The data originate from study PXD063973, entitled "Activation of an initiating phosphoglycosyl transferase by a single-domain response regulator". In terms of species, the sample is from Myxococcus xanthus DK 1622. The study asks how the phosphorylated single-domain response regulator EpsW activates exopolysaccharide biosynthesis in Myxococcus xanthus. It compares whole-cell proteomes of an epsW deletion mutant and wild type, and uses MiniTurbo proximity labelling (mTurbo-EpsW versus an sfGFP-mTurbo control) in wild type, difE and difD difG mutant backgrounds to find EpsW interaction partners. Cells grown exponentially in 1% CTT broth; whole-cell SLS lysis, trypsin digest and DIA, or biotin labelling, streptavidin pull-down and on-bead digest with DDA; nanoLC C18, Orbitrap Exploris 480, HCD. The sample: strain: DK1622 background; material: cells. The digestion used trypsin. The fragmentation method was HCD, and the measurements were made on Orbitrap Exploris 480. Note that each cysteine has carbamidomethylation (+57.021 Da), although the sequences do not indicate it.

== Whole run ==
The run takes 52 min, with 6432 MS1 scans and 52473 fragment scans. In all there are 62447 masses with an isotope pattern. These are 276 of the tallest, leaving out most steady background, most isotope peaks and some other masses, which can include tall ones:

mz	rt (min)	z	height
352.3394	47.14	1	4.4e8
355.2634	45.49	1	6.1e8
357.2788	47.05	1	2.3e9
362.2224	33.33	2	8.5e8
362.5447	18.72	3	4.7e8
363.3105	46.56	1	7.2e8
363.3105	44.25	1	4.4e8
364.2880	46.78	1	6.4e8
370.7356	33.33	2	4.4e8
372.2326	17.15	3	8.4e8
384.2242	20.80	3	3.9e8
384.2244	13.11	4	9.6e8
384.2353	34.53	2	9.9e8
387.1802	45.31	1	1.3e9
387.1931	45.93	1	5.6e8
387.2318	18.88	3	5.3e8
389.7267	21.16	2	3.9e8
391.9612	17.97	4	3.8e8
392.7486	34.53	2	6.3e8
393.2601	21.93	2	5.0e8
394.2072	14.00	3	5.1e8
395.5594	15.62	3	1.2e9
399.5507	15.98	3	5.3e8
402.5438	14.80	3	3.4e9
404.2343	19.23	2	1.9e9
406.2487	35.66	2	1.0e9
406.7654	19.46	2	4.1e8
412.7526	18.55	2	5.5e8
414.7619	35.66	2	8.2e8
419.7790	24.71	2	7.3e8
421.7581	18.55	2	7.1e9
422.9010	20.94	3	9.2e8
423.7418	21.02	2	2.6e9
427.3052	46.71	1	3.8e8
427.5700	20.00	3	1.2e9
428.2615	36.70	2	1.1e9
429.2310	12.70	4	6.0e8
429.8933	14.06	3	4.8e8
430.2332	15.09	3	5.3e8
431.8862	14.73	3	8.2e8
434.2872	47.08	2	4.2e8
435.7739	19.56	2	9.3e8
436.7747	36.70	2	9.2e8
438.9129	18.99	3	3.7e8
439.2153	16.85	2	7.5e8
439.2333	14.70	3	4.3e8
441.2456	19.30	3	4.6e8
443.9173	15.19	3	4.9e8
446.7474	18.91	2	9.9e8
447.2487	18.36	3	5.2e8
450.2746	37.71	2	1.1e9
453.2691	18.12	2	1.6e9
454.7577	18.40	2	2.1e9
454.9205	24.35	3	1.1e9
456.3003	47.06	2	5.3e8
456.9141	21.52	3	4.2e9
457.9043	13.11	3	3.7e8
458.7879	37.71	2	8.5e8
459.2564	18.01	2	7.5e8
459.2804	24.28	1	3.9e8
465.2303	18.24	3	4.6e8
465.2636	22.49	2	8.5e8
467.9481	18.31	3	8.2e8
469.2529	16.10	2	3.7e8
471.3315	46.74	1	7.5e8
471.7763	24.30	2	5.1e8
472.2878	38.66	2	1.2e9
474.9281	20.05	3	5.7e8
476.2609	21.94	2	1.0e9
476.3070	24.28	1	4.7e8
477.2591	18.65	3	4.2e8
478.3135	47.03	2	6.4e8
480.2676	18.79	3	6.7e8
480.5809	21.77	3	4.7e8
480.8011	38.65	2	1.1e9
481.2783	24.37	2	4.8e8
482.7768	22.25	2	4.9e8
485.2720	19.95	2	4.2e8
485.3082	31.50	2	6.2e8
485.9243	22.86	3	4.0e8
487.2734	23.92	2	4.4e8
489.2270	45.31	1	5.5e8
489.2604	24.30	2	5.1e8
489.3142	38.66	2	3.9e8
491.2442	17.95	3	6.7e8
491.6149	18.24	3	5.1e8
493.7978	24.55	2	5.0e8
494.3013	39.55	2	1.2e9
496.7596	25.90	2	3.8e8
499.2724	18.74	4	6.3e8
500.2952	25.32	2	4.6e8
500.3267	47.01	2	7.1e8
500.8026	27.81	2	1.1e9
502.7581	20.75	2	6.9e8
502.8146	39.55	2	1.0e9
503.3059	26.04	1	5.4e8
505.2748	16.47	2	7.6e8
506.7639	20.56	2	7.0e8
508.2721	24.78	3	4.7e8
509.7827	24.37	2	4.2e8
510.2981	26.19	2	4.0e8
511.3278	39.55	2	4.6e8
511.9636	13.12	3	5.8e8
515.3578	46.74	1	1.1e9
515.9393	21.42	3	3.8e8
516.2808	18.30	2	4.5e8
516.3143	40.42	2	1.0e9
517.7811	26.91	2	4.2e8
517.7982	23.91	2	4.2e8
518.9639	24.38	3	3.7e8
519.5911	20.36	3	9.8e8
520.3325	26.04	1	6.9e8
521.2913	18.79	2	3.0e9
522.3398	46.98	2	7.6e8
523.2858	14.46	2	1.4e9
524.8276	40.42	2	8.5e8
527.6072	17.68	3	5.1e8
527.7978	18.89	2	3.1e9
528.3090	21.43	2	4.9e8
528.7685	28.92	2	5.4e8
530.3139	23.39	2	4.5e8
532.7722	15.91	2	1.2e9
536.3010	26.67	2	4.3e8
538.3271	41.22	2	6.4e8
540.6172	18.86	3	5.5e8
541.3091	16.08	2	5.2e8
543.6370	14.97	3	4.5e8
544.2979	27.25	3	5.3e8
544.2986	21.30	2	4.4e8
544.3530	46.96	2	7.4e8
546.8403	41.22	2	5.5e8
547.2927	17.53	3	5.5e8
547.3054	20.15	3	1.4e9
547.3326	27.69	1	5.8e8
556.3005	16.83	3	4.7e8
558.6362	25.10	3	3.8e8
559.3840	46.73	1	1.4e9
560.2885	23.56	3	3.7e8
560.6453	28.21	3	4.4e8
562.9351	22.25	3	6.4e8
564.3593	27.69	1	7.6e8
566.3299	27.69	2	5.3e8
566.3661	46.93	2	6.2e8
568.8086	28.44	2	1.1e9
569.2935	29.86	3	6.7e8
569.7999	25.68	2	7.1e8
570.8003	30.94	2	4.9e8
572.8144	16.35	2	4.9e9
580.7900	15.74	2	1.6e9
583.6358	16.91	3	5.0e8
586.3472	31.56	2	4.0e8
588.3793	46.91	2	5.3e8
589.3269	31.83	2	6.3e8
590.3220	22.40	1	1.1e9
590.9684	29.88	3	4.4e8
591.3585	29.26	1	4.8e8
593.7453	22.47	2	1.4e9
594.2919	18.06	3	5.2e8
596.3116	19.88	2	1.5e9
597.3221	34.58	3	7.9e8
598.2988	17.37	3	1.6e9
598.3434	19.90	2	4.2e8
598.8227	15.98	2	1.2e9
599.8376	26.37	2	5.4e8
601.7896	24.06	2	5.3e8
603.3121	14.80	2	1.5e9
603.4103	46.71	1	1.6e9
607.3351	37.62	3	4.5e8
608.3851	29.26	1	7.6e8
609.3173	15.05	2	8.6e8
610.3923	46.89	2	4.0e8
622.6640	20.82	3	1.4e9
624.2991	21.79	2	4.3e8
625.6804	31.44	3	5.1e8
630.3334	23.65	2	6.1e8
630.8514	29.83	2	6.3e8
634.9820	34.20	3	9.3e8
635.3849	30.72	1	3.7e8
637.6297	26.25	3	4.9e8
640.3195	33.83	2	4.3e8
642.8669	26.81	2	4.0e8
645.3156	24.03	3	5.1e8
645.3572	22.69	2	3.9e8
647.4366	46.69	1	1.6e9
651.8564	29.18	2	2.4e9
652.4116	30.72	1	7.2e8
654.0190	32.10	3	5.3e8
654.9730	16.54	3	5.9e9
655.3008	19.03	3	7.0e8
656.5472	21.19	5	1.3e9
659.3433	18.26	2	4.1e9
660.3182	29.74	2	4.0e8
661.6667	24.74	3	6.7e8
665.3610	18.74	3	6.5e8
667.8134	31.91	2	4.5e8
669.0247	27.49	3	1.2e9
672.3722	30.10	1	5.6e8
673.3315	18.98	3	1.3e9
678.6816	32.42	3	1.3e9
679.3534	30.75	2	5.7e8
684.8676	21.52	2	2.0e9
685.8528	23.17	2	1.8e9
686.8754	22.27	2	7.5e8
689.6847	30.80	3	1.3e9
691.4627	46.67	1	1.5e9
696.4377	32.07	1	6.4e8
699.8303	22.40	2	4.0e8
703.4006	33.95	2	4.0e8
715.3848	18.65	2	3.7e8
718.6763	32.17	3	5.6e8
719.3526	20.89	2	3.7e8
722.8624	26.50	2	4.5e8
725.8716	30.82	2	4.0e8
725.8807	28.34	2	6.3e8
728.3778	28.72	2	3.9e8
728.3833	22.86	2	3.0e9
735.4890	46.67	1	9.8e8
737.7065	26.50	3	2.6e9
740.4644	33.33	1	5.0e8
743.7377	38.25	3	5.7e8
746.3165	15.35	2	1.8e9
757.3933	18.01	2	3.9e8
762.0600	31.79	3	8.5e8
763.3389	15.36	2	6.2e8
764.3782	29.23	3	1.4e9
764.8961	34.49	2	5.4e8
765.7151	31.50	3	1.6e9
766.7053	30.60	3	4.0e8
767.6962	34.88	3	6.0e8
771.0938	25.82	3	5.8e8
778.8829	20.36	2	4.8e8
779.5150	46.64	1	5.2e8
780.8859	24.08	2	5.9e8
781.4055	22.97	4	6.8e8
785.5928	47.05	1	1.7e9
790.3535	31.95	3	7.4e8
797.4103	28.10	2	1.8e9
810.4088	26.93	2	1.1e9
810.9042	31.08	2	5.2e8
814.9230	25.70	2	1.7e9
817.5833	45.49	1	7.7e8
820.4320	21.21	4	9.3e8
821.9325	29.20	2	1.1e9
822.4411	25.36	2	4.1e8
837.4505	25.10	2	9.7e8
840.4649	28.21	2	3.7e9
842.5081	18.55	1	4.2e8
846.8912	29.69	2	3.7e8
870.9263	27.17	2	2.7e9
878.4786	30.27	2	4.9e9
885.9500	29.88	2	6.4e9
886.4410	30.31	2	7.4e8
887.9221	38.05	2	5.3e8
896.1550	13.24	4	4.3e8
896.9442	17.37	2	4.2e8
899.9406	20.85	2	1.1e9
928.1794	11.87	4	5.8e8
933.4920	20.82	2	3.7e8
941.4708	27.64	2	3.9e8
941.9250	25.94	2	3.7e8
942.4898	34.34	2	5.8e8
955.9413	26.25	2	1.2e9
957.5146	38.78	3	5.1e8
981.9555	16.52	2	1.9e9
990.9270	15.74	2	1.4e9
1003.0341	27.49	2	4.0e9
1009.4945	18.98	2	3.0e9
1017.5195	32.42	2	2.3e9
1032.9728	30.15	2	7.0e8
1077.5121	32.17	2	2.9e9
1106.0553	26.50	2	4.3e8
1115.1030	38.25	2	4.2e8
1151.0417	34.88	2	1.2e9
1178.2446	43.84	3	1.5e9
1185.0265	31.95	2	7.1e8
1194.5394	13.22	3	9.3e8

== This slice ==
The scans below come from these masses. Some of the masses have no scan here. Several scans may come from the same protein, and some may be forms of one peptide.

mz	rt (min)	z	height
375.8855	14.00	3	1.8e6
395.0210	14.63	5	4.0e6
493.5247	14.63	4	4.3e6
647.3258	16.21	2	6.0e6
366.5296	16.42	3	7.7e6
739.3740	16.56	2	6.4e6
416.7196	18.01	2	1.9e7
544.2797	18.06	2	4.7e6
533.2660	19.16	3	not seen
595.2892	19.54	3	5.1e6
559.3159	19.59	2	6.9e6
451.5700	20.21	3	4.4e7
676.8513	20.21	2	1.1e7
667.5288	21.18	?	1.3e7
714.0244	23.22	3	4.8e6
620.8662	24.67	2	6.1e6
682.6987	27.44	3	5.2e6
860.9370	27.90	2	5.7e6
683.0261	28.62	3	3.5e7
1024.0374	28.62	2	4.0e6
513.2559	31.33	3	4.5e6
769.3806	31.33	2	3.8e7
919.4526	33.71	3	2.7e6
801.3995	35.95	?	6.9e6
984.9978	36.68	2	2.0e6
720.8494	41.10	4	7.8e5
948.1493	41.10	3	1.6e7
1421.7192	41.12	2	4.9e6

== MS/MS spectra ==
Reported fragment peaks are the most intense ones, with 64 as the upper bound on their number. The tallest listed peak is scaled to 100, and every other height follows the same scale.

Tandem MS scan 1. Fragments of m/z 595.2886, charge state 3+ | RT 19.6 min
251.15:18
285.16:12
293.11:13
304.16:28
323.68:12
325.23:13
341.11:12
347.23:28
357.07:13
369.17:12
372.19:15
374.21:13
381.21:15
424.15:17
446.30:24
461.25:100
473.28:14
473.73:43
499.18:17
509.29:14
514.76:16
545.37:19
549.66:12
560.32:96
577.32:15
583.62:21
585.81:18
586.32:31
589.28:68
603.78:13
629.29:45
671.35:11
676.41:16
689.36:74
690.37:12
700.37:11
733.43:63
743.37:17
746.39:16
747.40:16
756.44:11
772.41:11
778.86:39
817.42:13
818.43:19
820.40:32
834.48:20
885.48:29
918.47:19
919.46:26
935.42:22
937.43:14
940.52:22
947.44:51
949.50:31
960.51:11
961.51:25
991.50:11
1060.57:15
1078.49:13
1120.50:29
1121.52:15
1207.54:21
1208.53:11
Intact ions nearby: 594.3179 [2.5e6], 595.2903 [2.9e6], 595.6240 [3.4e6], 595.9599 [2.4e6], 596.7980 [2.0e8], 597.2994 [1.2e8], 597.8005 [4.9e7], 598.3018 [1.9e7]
Best candidate: QVWLHGQDMEVSQAR (99%)
Annotated peaks:
int. LH: 251.15
b5-H2O 2+: 323.68
y3: 374.21
y4: 461.25
b8-H2O 2+: 473.73
b4-H2O: 509.29
y5: 560.32
precursor-H2O 3+: 589.28
b10-H2O 2+: 603.78
y11 2+: 629.29
y6-H2O: 671.35
y6: 689.36
y13 2+: 778.86
y7: 820.40
y8: 935.42
b8-NH3: 947.44
y10: 1120.50

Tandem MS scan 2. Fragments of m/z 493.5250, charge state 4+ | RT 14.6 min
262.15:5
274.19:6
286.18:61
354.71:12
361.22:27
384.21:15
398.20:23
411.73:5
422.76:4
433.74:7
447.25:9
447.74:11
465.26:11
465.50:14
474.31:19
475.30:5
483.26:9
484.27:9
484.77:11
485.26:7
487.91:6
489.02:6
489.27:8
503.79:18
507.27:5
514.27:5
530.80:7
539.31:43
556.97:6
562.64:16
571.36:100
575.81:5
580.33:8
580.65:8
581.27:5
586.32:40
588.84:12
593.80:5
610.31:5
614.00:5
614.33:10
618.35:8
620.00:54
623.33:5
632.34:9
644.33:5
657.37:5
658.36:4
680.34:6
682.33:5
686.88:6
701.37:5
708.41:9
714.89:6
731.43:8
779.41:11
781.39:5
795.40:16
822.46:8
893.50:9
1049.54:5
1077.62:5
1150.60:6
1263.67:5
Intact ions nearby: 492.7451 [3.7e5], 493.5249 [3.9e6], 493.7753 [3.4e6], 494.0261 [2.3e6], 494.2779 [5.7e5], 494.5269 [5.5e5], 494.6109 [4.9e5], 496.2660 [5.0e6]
Best candidate: ITAKEDHVALANHPIVSR (99%)
Annotated peaks:
y2: 262.15
y6 2+: 354.71
y3: 361.22
b7 2+: 398.20
y7 2+: 411.73
y8 2+: 447.25
b8 2+: 447.74
y17 4+: 465.26
y17 4+ isotope: 465.50
y4: 474.31
b9 2+: 483.26
precursor-H2O 4+: 489.02
precursor-NH3 4+: 489.27
y9 2+: 503.79
b10-H2O 2+: 530.80
y10 2+: 539.31
y15 3+: 562.64
y5: 571.36
y11-NH3 2+: 580.33
y16 3+: 586.32
y11 2+: 588.84
y17 3+: 620.00
b12-H2O 2+: 623.33
b12 2+: 632.34
y12 2+: 657.37
y6: 708.41
y13 2+: 714.89
y14 2+: 779.41
b7: 795.40
y7: 822.46
y8: 893.50
y10: 1077.62
b12: 1263.67

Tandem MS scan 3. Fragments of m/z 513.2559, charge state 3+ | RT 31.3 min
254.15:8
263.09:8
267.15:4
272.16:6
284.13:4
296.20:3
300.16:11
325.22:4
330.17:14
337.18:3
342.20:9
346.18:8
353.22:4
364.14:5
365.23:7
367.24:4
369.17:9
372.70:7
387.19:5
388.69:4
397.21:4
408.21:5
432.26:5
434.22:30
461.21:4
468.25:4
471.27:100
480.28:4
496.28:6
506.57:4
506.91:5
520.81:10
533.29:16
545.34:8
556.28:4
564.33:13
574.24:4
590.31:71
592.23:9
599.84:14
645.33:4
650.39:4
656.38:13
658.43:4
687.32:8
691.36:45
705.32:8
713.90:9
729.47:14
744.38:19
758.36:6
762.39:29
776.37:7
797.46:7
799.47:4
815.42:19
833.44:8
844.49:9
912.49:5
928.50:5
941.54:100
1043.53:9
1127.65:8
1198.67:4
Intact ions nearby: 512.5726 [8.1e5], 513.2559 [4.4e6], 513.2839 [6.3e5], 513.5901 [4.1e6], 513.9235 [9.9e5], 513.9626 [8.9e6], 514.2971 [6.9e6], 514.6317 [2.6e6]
Best candidate: MMTLDLAATGVCVR (99%)
Annotated peaks:
b2: 263.09
y4 2+: 267.15
int. DLA: 300.16
int. TLD: 330.17
y6-H2O 2+: 337.18
int. LDL: 342.20
y6 2+: 346.18
b3: 364.14
y7-H2O 2+: 372.70
y8-H2O 2+: 408.21
y3: 434.22
int. MTLD: 461.21
y4: 533.29
b5-H2O: 574.24
y5: 590.31
b6-H2O: 687.32
y6: 691.36
y7-H2O: 744.38
b7-H2O: 758.36
y7: 762.39
b7: 776.37
y8-H2O: 815.42
y8: 833.44
y9-H2O: 928.50
y10-H2O: 1043.53

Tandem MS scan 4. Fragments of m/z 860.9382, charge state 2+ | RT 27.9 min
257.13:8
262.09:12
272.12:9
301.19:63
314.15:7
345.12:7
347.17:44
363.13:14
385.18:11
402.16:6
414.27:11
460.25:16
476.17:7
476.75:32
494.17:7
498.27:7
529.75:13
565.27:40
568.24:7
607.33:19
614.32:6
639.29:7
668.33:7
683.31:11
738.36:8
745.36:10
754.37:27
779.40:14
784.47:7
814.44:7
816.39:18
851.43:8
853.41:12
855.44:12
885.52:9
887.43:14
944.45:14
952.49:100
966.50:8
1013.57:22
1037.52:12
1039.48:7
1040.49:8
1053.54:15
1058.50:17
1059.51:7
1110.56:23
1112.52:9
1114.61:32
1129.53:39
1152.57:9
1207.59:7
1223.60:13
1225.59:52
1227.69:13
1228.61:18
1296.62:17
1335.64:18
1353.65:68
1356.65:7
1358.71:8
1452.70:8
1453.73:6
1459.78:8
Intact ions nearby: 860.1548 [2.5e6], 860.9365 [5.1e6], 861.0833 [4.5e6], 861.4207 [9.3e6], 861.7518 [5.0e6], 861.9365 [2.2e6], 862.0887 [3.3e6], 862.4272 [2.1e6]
Best candidate: TCTMLTGATGELALPGK (99%)
Annotated peaks:
b2: 262.09
y3: 301.19
b3-H2O: 345.12
b3: 363.13
y4: 414.27
b4-H2O: 476.17
y11: 1013.57
y12: 1114.61
y13: 1227.69
y15: 1459.78

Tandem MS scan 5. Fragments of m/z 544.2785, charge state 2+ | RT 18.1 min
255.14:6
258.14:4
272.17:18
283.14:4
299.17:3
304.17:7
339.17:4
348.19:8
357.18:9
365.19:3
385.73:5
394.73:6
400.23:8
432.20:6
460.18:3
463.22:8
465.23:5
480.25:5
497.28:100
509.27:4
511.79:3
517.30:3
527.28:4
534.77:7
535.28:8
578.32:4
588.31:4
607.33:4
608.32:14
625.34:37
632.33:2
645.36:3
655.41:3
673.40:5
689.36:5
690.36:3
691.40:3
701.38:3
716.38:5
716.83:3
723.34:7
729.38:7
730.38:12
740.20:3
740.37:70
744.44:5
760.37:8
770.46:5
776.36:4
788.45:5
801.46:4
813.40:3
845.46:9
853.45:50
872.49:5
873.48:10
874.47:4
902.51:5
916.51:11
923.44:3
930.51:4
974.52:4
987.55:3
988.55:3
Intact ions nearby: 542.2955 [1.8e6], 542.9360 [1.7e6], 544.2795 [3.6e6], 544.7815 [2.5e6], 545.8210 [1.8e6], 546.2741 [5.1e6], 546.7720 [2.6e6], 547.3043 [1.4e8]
Best candidate: SFIDQPGAPR (98%)
Annotated peaks:
y2-NH3: 255.14
y2: 272.17
b3: 348.19
int. IDQ: 357.18
y4: 400.23
b4: 463.22
y5-NH3: 480.25
y5: 497.28
precursor-H2O 2+: 535.28
y6-NH3: 608.32
y6: 625.34
y7-NH3: 723.34
y7: 740.37
y8: 853.45
Likely also present: VAAGPLLSSSGK (2+), giving b4 299.17, y5 465.23, y6 578.32, y7 691.40, y8 788.45, y10 916.51, y11 987.55

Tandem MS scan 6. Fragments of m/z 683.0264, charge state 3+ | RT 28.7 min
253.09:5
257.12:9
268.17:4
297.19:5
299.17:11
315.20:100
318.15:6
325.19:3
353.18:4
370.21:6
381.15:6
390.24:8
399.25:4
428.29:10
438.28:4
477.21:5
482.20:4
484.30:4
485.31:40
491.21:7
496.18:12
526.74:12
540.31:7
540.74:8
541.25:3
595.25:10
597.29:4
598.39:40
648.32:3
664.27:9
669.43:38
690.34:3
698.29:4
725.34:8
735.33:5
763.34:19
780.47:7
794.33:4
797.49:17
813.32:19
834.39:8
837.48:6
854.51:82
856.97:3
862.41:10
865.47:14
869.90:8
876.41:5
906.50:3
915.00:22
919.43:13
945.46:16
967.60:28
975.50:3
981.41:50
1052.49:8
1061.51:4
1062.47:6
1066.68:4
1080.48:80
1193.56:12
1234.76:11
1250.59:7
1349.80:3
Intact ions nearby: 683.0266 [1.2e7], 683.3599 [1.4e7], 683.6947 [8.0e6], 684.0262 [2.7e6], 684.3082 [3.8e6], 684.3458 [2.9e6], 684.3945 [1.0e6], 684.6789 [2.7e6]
Best candidate: SMVDGAHDPAVIGQALGLPAK (99%)
Annotated peaks:
int. HD: 253.09
int. GQA: 257.12
int. PAV: 268.17
y3-H2O: 297.19
int. IGQ: 299.17
y3: 315.20
b3: 318.15
int. IGQA: 370.21
int. DGAH: 381.15
y8 2+: 399.25
y4: 428.29
b10-H2O 2+: 482.20
y10 2+: 484.30
y5: 485.31
b10 2+: 491.21
b11 2+: 540.74
b12 2+: 597.29
y6: 598.39
y7: 669.43
b7: 698.29
b15 2+: 725.34
y8-NH3: 780.47
y8: 797.49
b8: 813.32
y9-NH3: 837.48
y9: 854.51
y18 2+: 865.47
y19-NH3 2+: 906.50
y19 2+: 915.00
y10: 967.60
b10: 981.41
a11: 1052.49
b11-H2O: 1062.47
y11: 1066.68
b11: 1080.48
b12: 1193.56
y13: 1234.76
b13: 1250.59
y14: 1349.80

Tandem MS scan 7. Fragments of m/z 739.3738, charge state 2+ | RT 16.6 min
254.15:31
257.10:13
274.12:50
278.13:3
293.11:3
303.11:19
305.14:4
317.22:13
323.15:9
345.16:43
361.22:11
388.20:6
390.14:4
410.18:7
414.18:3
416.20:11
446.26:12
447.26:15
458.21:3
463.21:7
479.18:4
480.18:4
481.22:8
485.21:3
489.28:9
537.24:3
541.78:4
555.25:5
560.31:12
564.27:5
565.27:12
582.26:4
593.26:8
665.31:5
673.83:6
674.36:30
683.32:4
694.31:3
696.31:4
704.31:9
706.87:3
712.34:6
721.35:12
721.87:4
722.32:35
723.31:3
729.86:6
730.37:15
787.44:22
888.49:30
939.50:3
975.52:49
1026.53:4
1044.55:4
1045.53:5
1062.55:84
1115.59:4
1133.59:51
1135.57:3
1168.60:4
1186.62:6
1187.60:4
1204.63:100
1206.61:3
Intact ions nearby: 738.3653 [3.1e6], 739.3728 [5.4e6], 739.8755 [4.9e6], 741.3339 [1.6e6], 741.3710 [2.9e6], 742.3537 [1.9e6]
Best candidate: LCAASSTLNAQSVR (99%)
Annotated peaks:
b2: 274.12
int. CAA: 303.11
b3: 345.16
y3: 361.22
a4: 388.20
int. CAAS: 390.14
b4: 416.20
b5-H2O: 485.21
y4: 489.28
y5: 560.31
y13-H2O 2+: 673.83
y6: 674.36
precursor-H2O 2+: 730.37
y7: 787.44
y8: 888.49
y9: 975.52
y10-H2O: 1044.55
y10-NH3: 1045.53
y10: 1062.55
y11-H2O: 1115.59
y11: 1133.59
y12-H2O: 1186.62
y12-NH3: 1187.60
y12: 1204.63

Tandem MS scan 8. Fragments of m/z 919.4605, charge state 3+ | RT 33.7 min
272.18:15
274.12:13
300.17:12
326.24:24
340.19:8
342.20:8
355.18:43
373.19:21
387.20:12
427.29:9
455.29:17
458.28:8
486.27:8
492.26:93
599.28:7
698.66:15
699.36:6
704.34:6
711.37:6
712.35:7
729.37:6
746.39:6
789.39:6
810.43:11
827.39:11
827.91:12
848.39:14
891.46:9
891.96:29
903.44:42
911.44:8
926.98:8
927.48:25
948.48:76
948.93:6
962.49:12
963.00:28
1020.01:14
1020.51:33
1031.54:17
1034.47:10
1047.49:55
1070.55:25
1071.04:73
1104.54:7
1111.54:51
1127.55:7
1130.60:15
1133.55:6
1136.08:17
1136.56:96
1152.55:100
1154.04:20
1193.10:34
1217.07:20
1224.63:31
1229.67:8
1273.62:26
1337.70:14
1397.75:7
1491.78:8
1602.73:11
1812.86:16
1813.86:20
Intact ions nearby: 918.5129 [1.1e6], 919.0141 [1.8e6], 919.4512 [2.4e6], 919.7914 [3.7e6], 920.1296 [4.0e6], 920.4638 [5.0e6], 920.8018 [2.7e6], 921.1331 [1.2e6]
Best candidate: VSWLMTDAAYQNFVVKPNAQNFGR (90%)
Annotated peaks:
b3-H2O: 355.18
b3: 373.19
a4: 458.28
b4: 486.27
y15 2+: 891.46
y8: 903.44
y16 2+: 926.98
y17 2+: 962.49
y18 2+: 1020.01
y18 2+ isotope: 1020.51
y9: 1031.54
y20-NH3 2+: 1127.55
y10: 1130.60
y11: 1229.67

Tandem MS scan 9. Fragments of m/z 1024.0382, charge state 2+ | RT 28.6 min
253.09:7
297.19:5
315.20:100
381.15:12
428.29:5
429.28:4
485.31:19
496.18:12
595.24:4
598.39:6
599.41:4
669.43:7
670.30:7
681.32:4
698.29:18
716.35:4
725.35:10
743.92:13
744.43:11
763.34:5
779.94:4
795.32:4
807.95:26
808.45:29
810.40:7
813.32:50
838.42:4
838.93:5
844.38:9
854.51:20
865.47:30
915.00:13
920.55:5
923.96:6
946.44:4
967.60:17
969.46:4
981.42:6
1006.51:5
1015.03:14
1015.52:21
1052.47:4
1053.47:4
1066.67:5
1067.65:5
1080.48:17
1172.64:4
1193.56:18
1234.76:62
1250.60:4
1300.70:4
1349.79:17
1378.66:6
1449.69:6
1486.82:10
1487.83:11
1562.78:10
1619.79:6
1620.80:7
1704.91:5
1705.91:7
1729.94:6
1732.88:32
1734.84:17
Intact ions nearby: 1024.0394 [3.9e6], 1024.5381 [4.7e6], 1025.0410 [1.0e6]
Same neutral mass as scan 6, at another charge and at about the same time. Recurring here: that scan's y7, y9, y10, y11, y13, y14, y18 2+ and y19 2+.
Best candidate: SMVDGAHDPAVIGQALGLPAK (99%)
Annotated peaks:
int. HD: 253.09
y3-H2O: 297.19
y3: 315.20
int. DGAH: 381.15
y4: 428.29
y5: 485.31
y6: 598.39
y7: 669.43
a7: 670.30
b14-NH3 2+: 681.32
b7: 698.29
b15-H2O 2+: 716.35
b15 2+: 725.35
y15 2+: 743.92
b8-H2O: 795.32
y17 2+: 807.95
y17 2+ isotope: 808.45
b17 2+: 810.40
b8: 813.32
y9: 854.51
y18 2+: 865.47
y19 2+: 915.00
y10: 967.60
b10: 981.42
precursor-H2O 2+: 1015.03
precursor-NH3 2+: 1015.52
y11: 1066.67
b11: 1080.48
b12: 1193.56
y13: 1234.76
b13: 1250.60
y14: 1349.79
b14: 1378.66
b15: 1449.69
y15: 1486.82
y15 isotope: 1487.83
b16: 1562.78
b17: 1619.79
b17 isotope: 1620.80
y18: 1729.94
b18: 1732.88

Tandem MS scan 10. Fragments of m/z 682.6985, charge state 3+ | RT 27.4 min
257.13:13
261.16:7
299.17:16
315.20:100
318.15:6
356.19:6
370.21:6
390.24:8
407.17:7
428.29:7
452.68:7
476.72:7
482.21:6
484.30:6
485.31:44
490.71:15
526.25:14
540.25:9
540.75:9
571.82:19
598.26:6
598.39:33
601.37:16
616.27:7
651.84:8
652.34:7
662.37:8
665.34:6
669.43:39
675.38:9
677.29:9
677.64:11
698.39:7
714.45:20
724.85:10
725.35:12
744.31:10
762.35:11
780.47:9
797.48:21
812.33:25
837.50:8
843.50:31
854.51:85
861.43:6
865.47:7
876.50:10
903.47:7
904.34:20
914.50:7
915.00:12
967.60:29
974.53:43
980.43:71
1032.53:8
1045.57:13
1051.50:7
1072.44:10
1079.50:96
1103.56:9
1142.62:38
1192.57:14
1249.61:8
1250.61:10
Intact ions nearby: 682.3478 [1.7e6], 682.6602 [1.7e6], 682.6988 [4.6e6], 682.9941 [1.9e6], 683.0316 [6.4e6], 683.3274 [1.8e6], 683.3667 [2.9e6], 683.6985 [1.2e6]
Best candidate: SMVNGAHDPAVIGQALGLPAK (99%)
Annotated peaks:
int. GQA: 257.13
int. IGQ: 299.17
y3: 315.20
b3: 318.15
int. IGQA: 370.21
y4: 428.29
y10 2+: 484.30
y5: 485.31
b10 2+: 490.71
b11 2+: 540.25
b11 2+ isotope: 540.75
y6: 598.39
y7: 669.43
y14 2+: 675.38
b15 2+: 724.85
b15 2+ isotope: 725.35
y8-NH3: 780.47
y8: 797.48
b8: 812.33
y9: 854.51
y19 2+: 914.50
y19 2+ isotope: 915.00
y10: 967.60
b10: 980.43
a11: 1051.50
b11: 1079.50
b12: 1192.57
b13: 1249.61
b13 isotope: 1250.61

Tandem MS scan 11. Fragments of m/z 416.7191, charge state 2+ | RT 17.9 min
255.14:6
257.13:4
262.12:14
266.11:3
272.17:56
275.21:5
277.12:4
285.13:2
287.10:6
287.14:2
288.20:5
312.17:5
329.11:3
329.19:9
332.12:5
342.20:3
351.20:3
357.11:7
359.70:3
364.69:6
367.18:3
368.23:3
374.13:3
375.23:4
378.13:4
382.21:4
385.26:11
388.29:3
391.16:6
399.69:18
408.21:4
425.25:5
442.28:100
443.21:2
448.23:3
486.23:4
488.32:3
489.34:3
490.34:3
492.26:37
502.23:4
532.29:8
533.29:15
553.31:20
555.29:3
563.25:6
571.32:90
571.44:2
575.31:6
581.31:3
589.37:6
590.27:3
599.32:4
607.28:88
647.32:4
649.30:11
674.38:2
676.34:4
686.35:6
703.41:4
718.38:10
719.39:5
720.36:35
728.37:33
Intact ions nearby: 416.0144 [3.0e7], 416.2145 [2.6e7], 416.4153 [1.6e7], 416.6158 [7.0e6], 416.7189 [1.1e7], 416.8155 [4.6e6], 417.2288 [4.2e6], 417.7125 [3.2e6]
Best candidate: NFEGPLR (99%)
Annotated peaks:
b2: 262.12
y2: 288.20
y6 2+: 359.70
y3-NH3: 368.23
b3-NH3: 374.13
y3: 385.26
y4-NH3: 425.25
y4: 442.28
y5-H2O: 553.31
y5: 571.32

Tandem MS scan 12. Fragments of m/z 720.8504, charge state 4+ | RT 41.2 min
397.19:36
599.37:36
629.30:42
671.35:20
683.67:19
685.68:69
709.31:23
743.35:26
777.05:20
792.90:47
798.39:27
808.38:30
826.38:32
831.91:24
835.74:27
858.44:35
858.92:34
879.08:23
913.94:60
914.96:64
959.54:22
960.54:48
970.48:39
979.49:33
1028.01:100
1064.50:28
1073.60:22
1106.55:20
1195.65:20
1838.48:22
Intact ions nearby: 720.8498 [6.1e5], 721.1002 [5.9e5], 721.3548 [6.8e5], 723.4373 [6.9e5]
Best candidate: FGGYTSGGVPELMVIDAPVSHAVVTEIP, carrying a calcium ion in place of two protons (+37.947 Da) at an undetermined site (40%)
Annotated peaks:
y12 2+: 629.30
b8-H2O: 709.31
y14 2+: 743.35
y15 2+: 792.90
b9: 826.38
y16 2+: 858.44
y17 2+: 914.96
y18-H2O 2+: 970.48
y18 2+: 979.49
y19 2+: 1028.01

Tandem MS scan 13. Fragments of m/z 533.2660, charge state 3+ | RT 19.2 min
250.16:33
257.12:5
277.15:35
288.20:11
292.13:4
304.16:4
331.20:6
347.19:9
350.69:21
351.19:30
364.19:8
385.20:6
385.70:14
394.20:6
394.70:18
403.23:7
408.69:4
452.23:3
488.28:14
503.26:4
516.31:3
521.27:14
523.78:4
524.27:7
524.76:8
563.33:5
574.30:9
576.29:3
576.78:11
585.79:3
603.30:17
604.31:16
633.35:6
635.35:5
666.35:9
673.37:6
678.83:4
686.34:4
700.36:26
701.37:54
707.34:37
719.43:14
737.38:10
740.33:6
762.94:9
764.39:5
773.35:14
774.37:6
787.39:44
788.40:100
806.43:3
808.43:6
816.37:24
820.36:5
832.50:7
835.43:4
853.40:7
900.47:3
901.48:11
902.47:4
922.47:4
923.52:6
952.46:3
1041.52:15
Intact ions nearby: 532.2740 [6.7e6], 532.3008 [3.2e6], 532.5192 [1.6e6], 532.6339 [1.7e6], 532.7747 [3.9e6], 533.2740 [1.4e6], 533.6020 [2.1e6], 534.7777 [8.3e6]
Best candidate: ALGWEPKPGDDDAVK (90%)
Annotated peaks:
y8 2+: 408.69
y10 2+: 521.27
y11-H2O 2+: 576.78
y11 2+: 585.79
y12 2+: 678.83
y13 2+: 707.34
y8: 816.37
y10: 1041.52
Likely also present: YLSPDAELR (2+), giving b2 277.15, y2 288.20, b3 364.19, y4 488.28, y6 700.36, y7 787.39, y8 900.47

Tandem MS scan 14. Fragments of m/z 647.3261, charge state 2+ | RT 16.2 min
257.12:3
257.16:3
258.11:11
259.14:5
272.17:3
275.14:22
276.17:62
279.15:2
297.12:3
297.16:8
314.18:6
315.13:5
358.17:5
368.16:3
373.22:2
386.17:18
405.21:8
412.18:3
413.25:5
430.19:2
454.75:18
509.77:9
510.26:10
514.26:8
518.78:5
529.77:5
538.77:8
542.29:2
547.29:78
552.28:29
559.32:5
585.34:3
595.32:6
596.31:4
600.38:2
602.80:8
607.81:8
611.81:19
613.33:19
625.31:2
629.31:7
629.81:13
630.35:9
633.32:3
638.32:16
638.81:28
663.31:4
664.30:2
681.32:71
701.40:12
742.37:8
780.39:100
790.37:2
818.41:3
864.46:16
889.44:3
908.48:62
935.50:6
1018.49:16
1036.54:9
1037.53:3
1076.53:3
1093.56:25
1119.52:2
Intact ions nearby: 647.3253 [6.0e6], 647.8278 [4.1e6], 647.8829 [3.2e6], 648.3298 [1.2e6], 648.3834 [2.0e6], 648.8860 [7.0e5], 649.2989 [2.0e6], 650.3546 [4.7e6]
Best candidate: GAETAYAASVTPR (99%)
Annotated peaks:
b3: 258.11
y2: 272.17
y3: 373.22
b5-H2O: 412.18
b5: 430.19
y10-H2O 2+: 509.77
y10-NH3 2+: 510.26
y10 2+: 518.78
y5-NH3: 542.29
y5: 559.32
y6-NH3: 613.33
y6: 630.35
precursor-H2O 2+: 638.32
precursor-NH3 2+: 638.81
y7: 701.40
y8: 864.46
y9: 935.50
y10: 1036.54
b12: 1119.52

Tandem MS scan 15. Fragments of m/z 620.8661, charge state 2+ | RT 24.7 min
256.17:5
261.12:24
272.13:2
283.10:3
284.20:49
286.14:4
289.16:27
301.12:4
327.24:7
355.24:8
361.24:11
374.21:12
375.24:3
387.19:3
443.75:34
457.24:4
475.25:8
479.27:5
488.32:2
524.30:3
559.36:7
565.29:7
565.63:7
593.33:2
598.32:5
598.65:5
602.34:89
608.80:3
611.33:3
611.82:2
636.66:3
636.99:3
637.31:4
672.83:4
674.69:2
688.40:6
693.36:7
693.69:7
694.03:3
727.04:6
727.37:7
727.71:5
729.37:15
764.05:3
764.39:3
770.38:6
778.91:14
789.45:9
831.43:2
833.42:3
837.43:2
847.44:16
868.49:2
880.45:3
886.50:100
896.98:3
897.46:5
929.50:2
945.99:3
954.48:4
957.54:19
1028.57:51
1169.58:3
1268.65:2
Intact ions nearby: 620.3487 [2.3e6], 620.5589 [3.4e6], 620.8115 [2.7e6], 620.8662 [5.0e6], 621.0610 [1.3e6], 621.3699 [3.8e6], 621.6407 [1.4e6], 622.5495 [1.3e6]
Best candidate: VLAAPTEALTVR (99%)
Annotated peaks:
int. LAA: 256.17
b3: 284.20
a4: 327.24
b4: 355.24
y3: 375.24
y8 2+: 443.75
y9 2+: 479.27
y4: 488.32
y5: 559.36
y6: 688.40
y7: 789.45
y8-H2O: 868.49
y8: 886.50
y9: 957.54
y10: 1028.57

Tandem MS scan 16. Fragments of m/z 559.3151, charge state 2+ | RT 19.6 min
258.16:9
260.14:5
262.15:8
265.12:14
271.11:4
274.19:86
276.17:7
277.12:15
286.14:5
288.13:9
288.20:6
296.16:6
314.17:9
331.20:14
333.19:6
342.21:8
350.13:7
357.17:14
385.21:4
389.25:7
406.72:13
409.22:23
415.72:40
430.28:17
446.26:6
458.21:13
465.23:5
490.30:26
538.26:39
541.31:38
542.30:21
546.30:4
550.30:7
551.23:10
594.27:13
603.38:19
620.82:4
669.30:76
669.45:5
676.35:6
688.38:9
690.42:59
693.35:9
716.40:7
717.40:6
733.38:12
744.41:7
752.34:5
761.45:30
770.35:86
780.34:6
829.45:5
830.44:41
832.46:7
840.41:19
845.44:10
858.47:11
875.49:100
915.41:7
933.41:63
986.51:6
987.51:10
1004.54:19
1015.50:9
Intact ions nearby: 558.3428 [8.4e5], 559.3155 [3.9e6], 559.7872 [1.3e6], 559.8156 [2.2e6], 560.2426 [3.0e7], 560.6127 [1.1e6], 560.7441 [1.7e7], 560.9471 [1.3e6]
Best candidate: LENASLTLTR (99%)
Annotated peaks:
y2-H2O: 258.16
y2: 276.17
b3: 357.17
y3: 389.25
y4: 490.30
y5: 603.38
y6: 690.42
y7: 761.45
y8-NH3: 858.47
y8: 875.49
y9-NH3: 987.51
y9: 1004.54
Likely also present: GEYTMEFSR (2+), giving y2 262.15, b3 350.13, y3 409.22, y4 538.26, y5 669.30, y6 770.35, y7 933.41

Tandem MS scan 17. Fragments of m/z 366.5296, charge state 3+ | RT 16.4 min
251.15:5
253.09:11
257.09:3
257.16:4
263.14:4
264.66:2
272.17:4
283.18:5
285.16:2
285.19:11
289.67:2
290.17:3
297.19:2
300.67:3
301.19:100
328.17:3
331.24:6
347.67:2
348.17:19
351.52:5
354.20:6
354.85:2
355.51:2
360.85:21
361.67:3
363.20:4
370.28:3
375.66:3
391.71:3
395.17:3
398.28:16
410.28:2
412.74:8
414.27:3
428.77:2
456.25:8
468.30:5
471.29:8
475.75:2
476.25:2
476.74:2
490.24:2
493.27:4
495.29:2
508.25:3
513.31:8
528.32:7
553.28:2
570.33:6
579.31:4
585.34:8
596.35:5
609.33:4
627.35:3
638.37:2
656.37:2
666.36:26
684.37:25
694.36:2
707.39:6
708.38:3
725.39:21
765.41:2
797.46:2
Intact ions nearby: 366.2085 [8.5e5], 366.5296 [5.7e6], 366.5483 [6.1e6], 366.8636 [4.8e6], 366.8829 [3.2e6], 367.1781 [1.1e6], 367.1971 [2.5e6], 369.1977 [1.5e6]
Best candidate: WSVEQHLAK (99%)
Annotated peaks:
y5-NH3 2+: 290.17
y3: 331.24
y6-H2O 2+: 354.20
precursor-NH3 3+: 360.85
y6 2+: 363.20
b6-NH3 2+: 375.66
int. EQH: 395.17
y7 2+: 412.74
y8 2+: 456.25
y4: 468.30
int. EQHL: 508.25
y5: 596.35
y6-H2O: 707.39
y6-NH3: 708.38
y6: 725.39

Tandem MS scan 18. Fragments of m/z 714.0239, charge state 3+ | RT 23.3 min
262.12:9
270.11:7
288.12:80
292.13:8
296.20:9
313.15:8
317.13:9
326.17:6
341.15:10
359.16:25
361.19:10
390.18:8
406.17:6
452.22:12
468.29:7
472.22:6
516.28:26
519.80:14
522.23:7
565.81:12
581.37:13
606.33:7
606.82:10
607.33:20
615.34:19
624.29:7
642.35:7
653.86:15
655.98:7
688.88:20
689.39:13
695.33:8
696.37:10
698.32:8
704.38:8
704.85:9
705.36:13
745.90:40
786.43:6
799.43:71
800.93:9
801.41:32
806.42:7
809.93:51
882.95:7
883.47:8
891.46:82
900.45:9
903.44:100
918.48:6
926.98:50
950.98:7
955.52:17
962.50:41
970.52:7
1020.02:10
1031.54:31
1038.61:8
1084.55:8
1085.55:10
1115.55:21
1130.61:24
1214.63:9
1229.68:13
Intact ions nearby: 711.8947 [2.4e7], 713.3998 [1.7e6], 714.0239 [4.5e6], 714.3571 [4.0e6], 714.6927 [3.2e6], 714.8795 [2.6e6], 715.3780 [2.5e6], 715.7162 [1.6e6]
Compared with scan 8, this peptide measures about 616.31 Da lighter. The peaks in common include scan 8's y8, y9, y10, y11, y15 2+, y16 2+, y17 2+ and y18 2+.
Best candidate: TDAAYQNFVVKPNAQNFGR (99%)
Annotated peaks:
int. NF: 262.12
b3-H2O: 270.11
b3: 288.12
int. YQ: 292.13
b4-H2O: 341.15
b4: 359.16
int. NFV: 361.19
int. QNF: 390.18
int. YQN: 406.17
y8 2+: 452.22
y9 2+: 516.28
b5: 522.23
y10 2+: 565.81
y11-NH3 2+: 606.82
y11 2+: 615.34
y12 2+: 688.88
y13 2+: 745.90
y14-NH3 2+: 801.41
y14 2+: 809.93
y15-NH3 2+: 882.95
y15 2+: 891.46
y8: 903.44
y16 2+: 926.98
y17 2+: 962.50
y18 2+: 1020.02
y9: 1031.54
y10: 1130.61
y11: 1229.68

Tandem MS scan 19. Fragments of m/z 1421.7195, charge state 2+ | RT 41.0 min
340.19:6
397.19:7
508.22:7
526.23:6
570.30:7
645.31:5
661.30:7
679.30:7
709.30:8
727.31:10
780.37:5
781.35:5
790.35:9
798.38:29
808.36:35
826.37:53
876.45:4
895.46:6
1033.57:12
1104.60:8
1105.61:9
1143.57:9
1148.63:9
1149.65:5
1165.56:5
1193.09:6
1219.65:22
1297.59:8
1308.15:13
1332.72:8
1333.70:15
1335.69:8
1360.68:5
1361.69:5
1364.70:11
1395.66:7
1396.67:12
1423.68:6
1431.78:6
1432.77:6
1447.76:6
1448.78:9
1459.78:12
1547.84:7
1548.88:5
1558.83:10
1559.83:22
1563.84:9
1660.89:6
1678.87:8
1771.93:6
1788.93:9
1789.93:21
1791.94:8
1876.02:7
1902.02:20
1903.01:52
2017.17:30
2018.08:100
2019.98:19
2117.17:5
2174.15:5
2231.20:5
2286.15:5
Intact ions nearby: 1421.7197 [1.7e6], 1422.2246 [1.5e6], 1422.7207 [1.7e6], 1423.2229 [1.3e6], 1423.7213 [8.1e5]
Best candidate: FGGYTSGGVPELMVIDAPVSHAVVTEIP (90%)
Annotated peaks:
y3-H2O: 340.19
b5-H2O: 508.22
b5: 526.23
int. PELMV: 570.30
b8-H2O: 709.30
b8: 727.31
a9: 798.38
b9-H2O: 808.36
b9: 826.37
y10-H2O: 1033.57
y11: 1148.63
b12: 1165.56
y12: 1219.65
b14: 1395.66
y14: 1447.76
y18-H2O: 1902.02

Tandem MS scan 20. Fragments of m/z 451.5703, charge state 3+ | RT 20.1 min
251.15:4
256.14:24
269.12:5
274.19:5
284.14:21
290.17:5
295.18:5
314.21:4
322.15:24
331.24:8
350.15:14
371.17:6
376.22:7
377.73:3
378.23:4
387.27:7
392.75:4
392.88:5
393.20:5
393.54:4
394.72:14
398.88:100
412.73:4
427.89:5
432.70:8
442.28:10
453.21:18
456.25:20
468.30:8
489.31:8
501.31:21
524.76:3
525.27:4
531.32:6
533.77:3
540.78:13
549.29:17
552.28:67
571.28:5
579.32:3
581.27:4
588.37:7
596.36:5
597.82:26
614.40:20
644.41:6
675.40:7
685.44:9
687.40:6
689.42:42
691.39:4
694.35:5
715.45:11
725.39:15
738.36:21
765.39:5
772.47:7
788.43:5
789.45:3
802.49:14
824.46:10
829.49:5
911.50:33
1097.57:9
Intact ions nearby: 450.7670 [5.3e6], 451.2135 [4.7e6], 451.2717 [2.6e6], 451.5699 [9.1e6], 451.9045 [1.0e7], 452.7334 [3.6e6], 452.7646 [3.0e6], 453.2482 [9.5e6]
Relative to scan 17, the neutral mass is about 255.12 Da heavier. The peaks in common include scan 17's y3, y4, y5, y6, y7 2+ and y8 2+.
Best candidate: ASPWSVEQHLAK (99%)
Annotated peaks:
y5-NH3 2+: 290.17
y3-NH3: 314.21
y3: 331.24
int. SPW: 371.17
y10 3+: 398.88
y7 2+: 412.73
y11 3+: 427.89
y8 2+: 456.25
y4: 468.30
y9-NH3 2+: 540.78
y9 2+: 549.29
y5-NH3: 579.32
y5: 596.36
y10 2+: 597.82
y6: 725.39
y7: 824.46
y8: 911.50
y9: 1097.57
Likely also present: AGSALNLVR (2+), giving y2 274.19, y3 387.27, y4 501.31, y5 614.40, y6 685.44, y7 772.47, y8 829.49

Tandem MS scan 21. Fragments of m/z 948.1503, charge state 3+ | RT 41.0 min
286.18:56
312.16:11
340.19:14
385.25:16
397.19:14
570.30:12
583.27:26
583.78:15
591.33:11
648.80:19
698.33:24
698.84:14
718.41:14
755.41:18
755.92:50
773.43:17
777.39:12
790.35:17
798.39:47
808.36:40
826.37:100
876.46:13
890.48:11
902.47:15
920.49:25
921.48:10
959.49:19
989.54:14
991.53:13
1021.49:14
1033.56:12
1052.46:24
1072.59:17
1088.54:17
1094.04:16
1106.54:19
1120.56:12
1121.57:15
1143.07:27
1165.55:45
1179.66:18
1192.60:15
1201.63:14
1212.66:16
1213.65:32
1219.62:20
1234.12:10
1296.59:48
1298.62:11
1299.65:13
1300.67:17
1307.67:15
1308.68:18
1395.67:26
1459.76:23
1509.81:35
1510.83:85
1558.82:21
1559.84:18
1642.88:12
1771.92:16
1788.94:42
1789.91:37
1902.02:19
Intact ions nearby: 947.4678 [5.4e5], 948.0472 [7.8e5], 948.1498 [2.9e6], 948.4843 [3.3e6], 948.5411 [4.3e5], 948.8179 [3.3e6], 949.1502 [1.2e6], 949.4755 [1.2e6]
Same neutral mass as scan 19, in a different charge state and at about the same time. Recurring here: that scan's b9, b12 and b14.
Best candidate: FGGYTSGGVPELMVIDAPVSHAVVTEIP (90%)
Annotated peaks:
y3-H2O: 340.19
int. PELMV: 570.30
int. PVSHAV: 591.33
b9-H2O: 808.36
b9: 826.37
y10-H2O: 1033.56
b11: 1052.46
b23 2+: 1143.07
b12: 1165.55
b24 2+: 1192.60
b25-H2O 2+: 1234.12
b13: 1296.59
b26-H2O 2+: 1298.62
b26 2+: 1307.67
b14: 1395.67
y18-H2O: 1902.02

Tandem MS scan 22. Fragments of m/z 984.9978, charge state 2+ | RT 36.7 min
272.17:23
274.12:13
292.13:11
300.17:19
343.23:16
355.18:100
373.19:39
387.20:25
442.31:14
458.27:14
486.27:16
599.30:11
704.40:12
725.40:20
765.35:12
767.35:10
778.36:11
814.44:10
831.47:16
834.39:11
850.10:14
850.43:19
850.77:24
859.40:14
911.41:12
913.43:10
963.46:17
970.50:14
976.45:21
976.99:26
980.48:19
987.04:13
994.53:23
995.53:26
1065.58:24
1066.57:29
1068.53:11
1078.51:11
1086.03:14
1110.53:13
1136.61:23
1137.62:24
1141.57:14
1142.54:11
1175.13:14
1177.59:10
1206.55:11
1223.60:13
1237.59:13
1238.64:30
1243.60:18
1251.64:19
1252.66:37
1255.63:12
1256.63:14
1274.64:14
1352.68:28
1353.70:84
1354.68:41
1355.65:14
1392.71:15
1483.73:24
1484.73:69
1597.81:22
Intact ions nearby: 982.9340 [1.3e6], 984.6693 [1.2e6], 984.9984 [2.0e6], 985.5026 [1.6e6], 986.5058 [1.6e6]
Best candidate: VSWLMTDAAYQNFVVKP (99%)
Annotated peaks:
y3: 343.23
b3-H2O: 355.18
b3: 373.19
int. SWL: 387.20
y4: 442.31
a4: 458.27
b4: 486.27
b5-H2O: 599.30
y7-NH3: 814.44
y7: 831.47
y8: 994.53
y8 isotope: 995.53
y9: 1065.58
y10: 1136.61
y11: 1251.64
y12: 1352.68
y13: 1483.73

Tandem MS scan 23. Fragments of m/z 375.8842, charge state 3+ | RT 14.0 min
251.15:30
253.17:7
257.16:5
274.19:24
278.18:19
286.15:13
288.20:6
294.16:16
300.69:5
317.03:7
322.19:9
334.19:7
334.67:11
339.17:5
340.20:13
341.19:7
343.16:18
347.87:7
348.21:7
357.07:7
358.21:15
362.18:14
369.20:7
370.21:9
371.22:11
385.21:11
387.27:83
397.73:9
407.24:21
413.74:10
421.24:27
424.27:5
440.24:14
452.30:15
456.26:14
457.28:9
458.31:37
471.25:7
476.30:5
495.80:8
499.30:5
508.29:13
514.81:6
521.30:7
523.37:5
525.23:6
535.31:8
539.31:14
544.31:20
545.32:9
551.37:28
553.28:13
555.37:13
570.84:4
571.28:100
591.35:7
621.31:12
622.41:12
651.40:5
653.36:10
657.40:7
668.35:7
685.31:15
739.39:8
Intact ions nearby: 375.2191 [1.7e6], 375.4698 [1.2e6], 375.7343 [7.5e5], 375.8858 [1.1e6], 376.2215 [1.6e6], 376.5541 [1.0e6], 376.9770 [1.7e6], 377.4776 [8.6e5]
Best candidate: LRGEDPALVR (85%)
Annotated peaks:
b2-NH3: 253.17
y2-NH3: 257.16
y2: 274.19
y5 2+: 278.18
b5 2+: 286.15
b6 2+: 334.67
precursor-NH3 3+: 370.21
y3: 387.27
b4: 456.26
y4: 458.31
b5-H2O: 553.28
y5: 555.37
b5: 571.28
y6-NH3: 653.36
b6: 668.35
b7: 739.39

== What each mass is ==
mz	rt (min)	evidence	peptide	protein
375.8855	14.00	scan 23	LRGEDPALVR	Aminopeptidase (Q1DD17)
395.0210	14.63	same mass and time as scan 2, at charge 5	ITAKEDHVALANHPIVSR	Aminopeptidase (Q1DD17)
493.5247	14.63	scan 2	ITAKEDHVALANHPIVSR	Aminopeptidase (Q1DD17)
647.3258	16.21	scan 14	GAETAYAASVTPR	Aminopeptidase (Q1DD17)
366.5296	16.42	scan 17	WSVEQHLAK	Lipoprotein (Q1CWM1)
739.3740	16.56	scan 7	LCAASSTLNAQSVR	Aminopeptidase (Q1DD17)
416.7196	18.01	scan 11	NFEGPLR	Lipoprotein (Q1CWM1)
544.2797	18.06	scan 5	SFIDQPGAPR	Aminopeptidase (Q1DD17)
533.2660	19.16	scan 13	ALGWEPKPGDDDAVK	Aminopeptidase (Q1DD17)
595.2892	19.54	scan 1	QVWLHGQDMEVSQAR	Aminopeptidase (Q1DD17)
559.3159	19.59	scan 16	LENASLTLTR	Aminopeptidase (Q1DD17)
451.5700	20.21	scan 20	ASPWSVEQHLAK	Lipoprotein (Q1CWM1)
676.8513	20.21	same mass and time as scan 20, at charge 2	ASPWSVEQHLAK	Lipoprotein (Q1CWM1)
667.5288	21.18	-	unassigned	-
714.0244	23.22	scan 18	TDAAYQNFVVKPNAQNFGR	Lipoprotein (Q1CWM1)
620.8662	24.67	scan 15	VLAAPTEALTVR	Aminopeptidase (Q1DD17)
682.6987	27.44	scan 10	SMVNGAHDPAVIGQALGLPAK	Lipoprotein (Q1CWM1)
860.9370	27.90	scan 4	TCTMLTGATGELALPGK	Aminopeptidase (Q1DD17)
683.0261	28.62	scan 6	SMVDGAHDPAVIGQALGLPAK	Lipoprotein (Q1CWM1) (or a close relative)
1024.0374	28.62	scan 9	SMVDGAHDPAVIGQALGLPAK	Lipoprotein (Q1CWM1) (or a close relative)
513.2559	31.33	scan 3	MMTLDLAATGVCVR	Lipoprotein (Q1CWM1)
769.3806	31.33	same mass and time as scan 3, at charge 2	MMTLDLAATGVCVR	Lipoprotein (Q1CWM1)
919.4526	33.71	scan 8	VSWLMTDAAYQNFVVKPNAQNFGR	Lipoprotein (Q1CWM1)
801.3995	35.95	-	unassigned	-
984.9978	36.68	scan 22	VSWLMTDAAYQNFVVKP	Lipoprotein (Q1CWM1)
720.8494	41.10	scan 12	FGGYTSGGVPELMVIDAPVSHAVVTEIP with a calcium ion in place of two protons (+37.947 Da); the site is not settled (only a guess)	Lipoprotein (Q1CWM1), if the peptide is right
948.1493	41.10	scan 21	FGGYTSGGVPELMVIDAPVSHAVVTEIP	Lipoprotein (Q1CWM1)
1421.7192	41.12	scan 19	FGGYTSGGVPELMVIDAPVSHAVVTEIP	Lipoprotein (Q1CWM1)

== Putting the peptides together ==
- Scans 1, 2, 4, 5, 7, 13, 14, 15, 16 and 23: 10 peptides of Aminopeptidase (MXAN_1197, Q1DD17). These scans cover residues 82-96, 187-204, 258-270, 479-488, 540-556, 584-595, 671-685, 697-706, 859-868 and 875-888 of its 901 residues.
- Scans 3, 6, 8, 9, 10, 11, 17, 18, 19, 20, 21 and 22: 10 peptides of Lipoprotein (MXAN_7089, Q1CWM1). These scans cover residues 51-62, 69-92, 115-156 and 179-206 of its 206 residues. 1 of the peptides could also come from a close relative. Scan 12 may belong here too.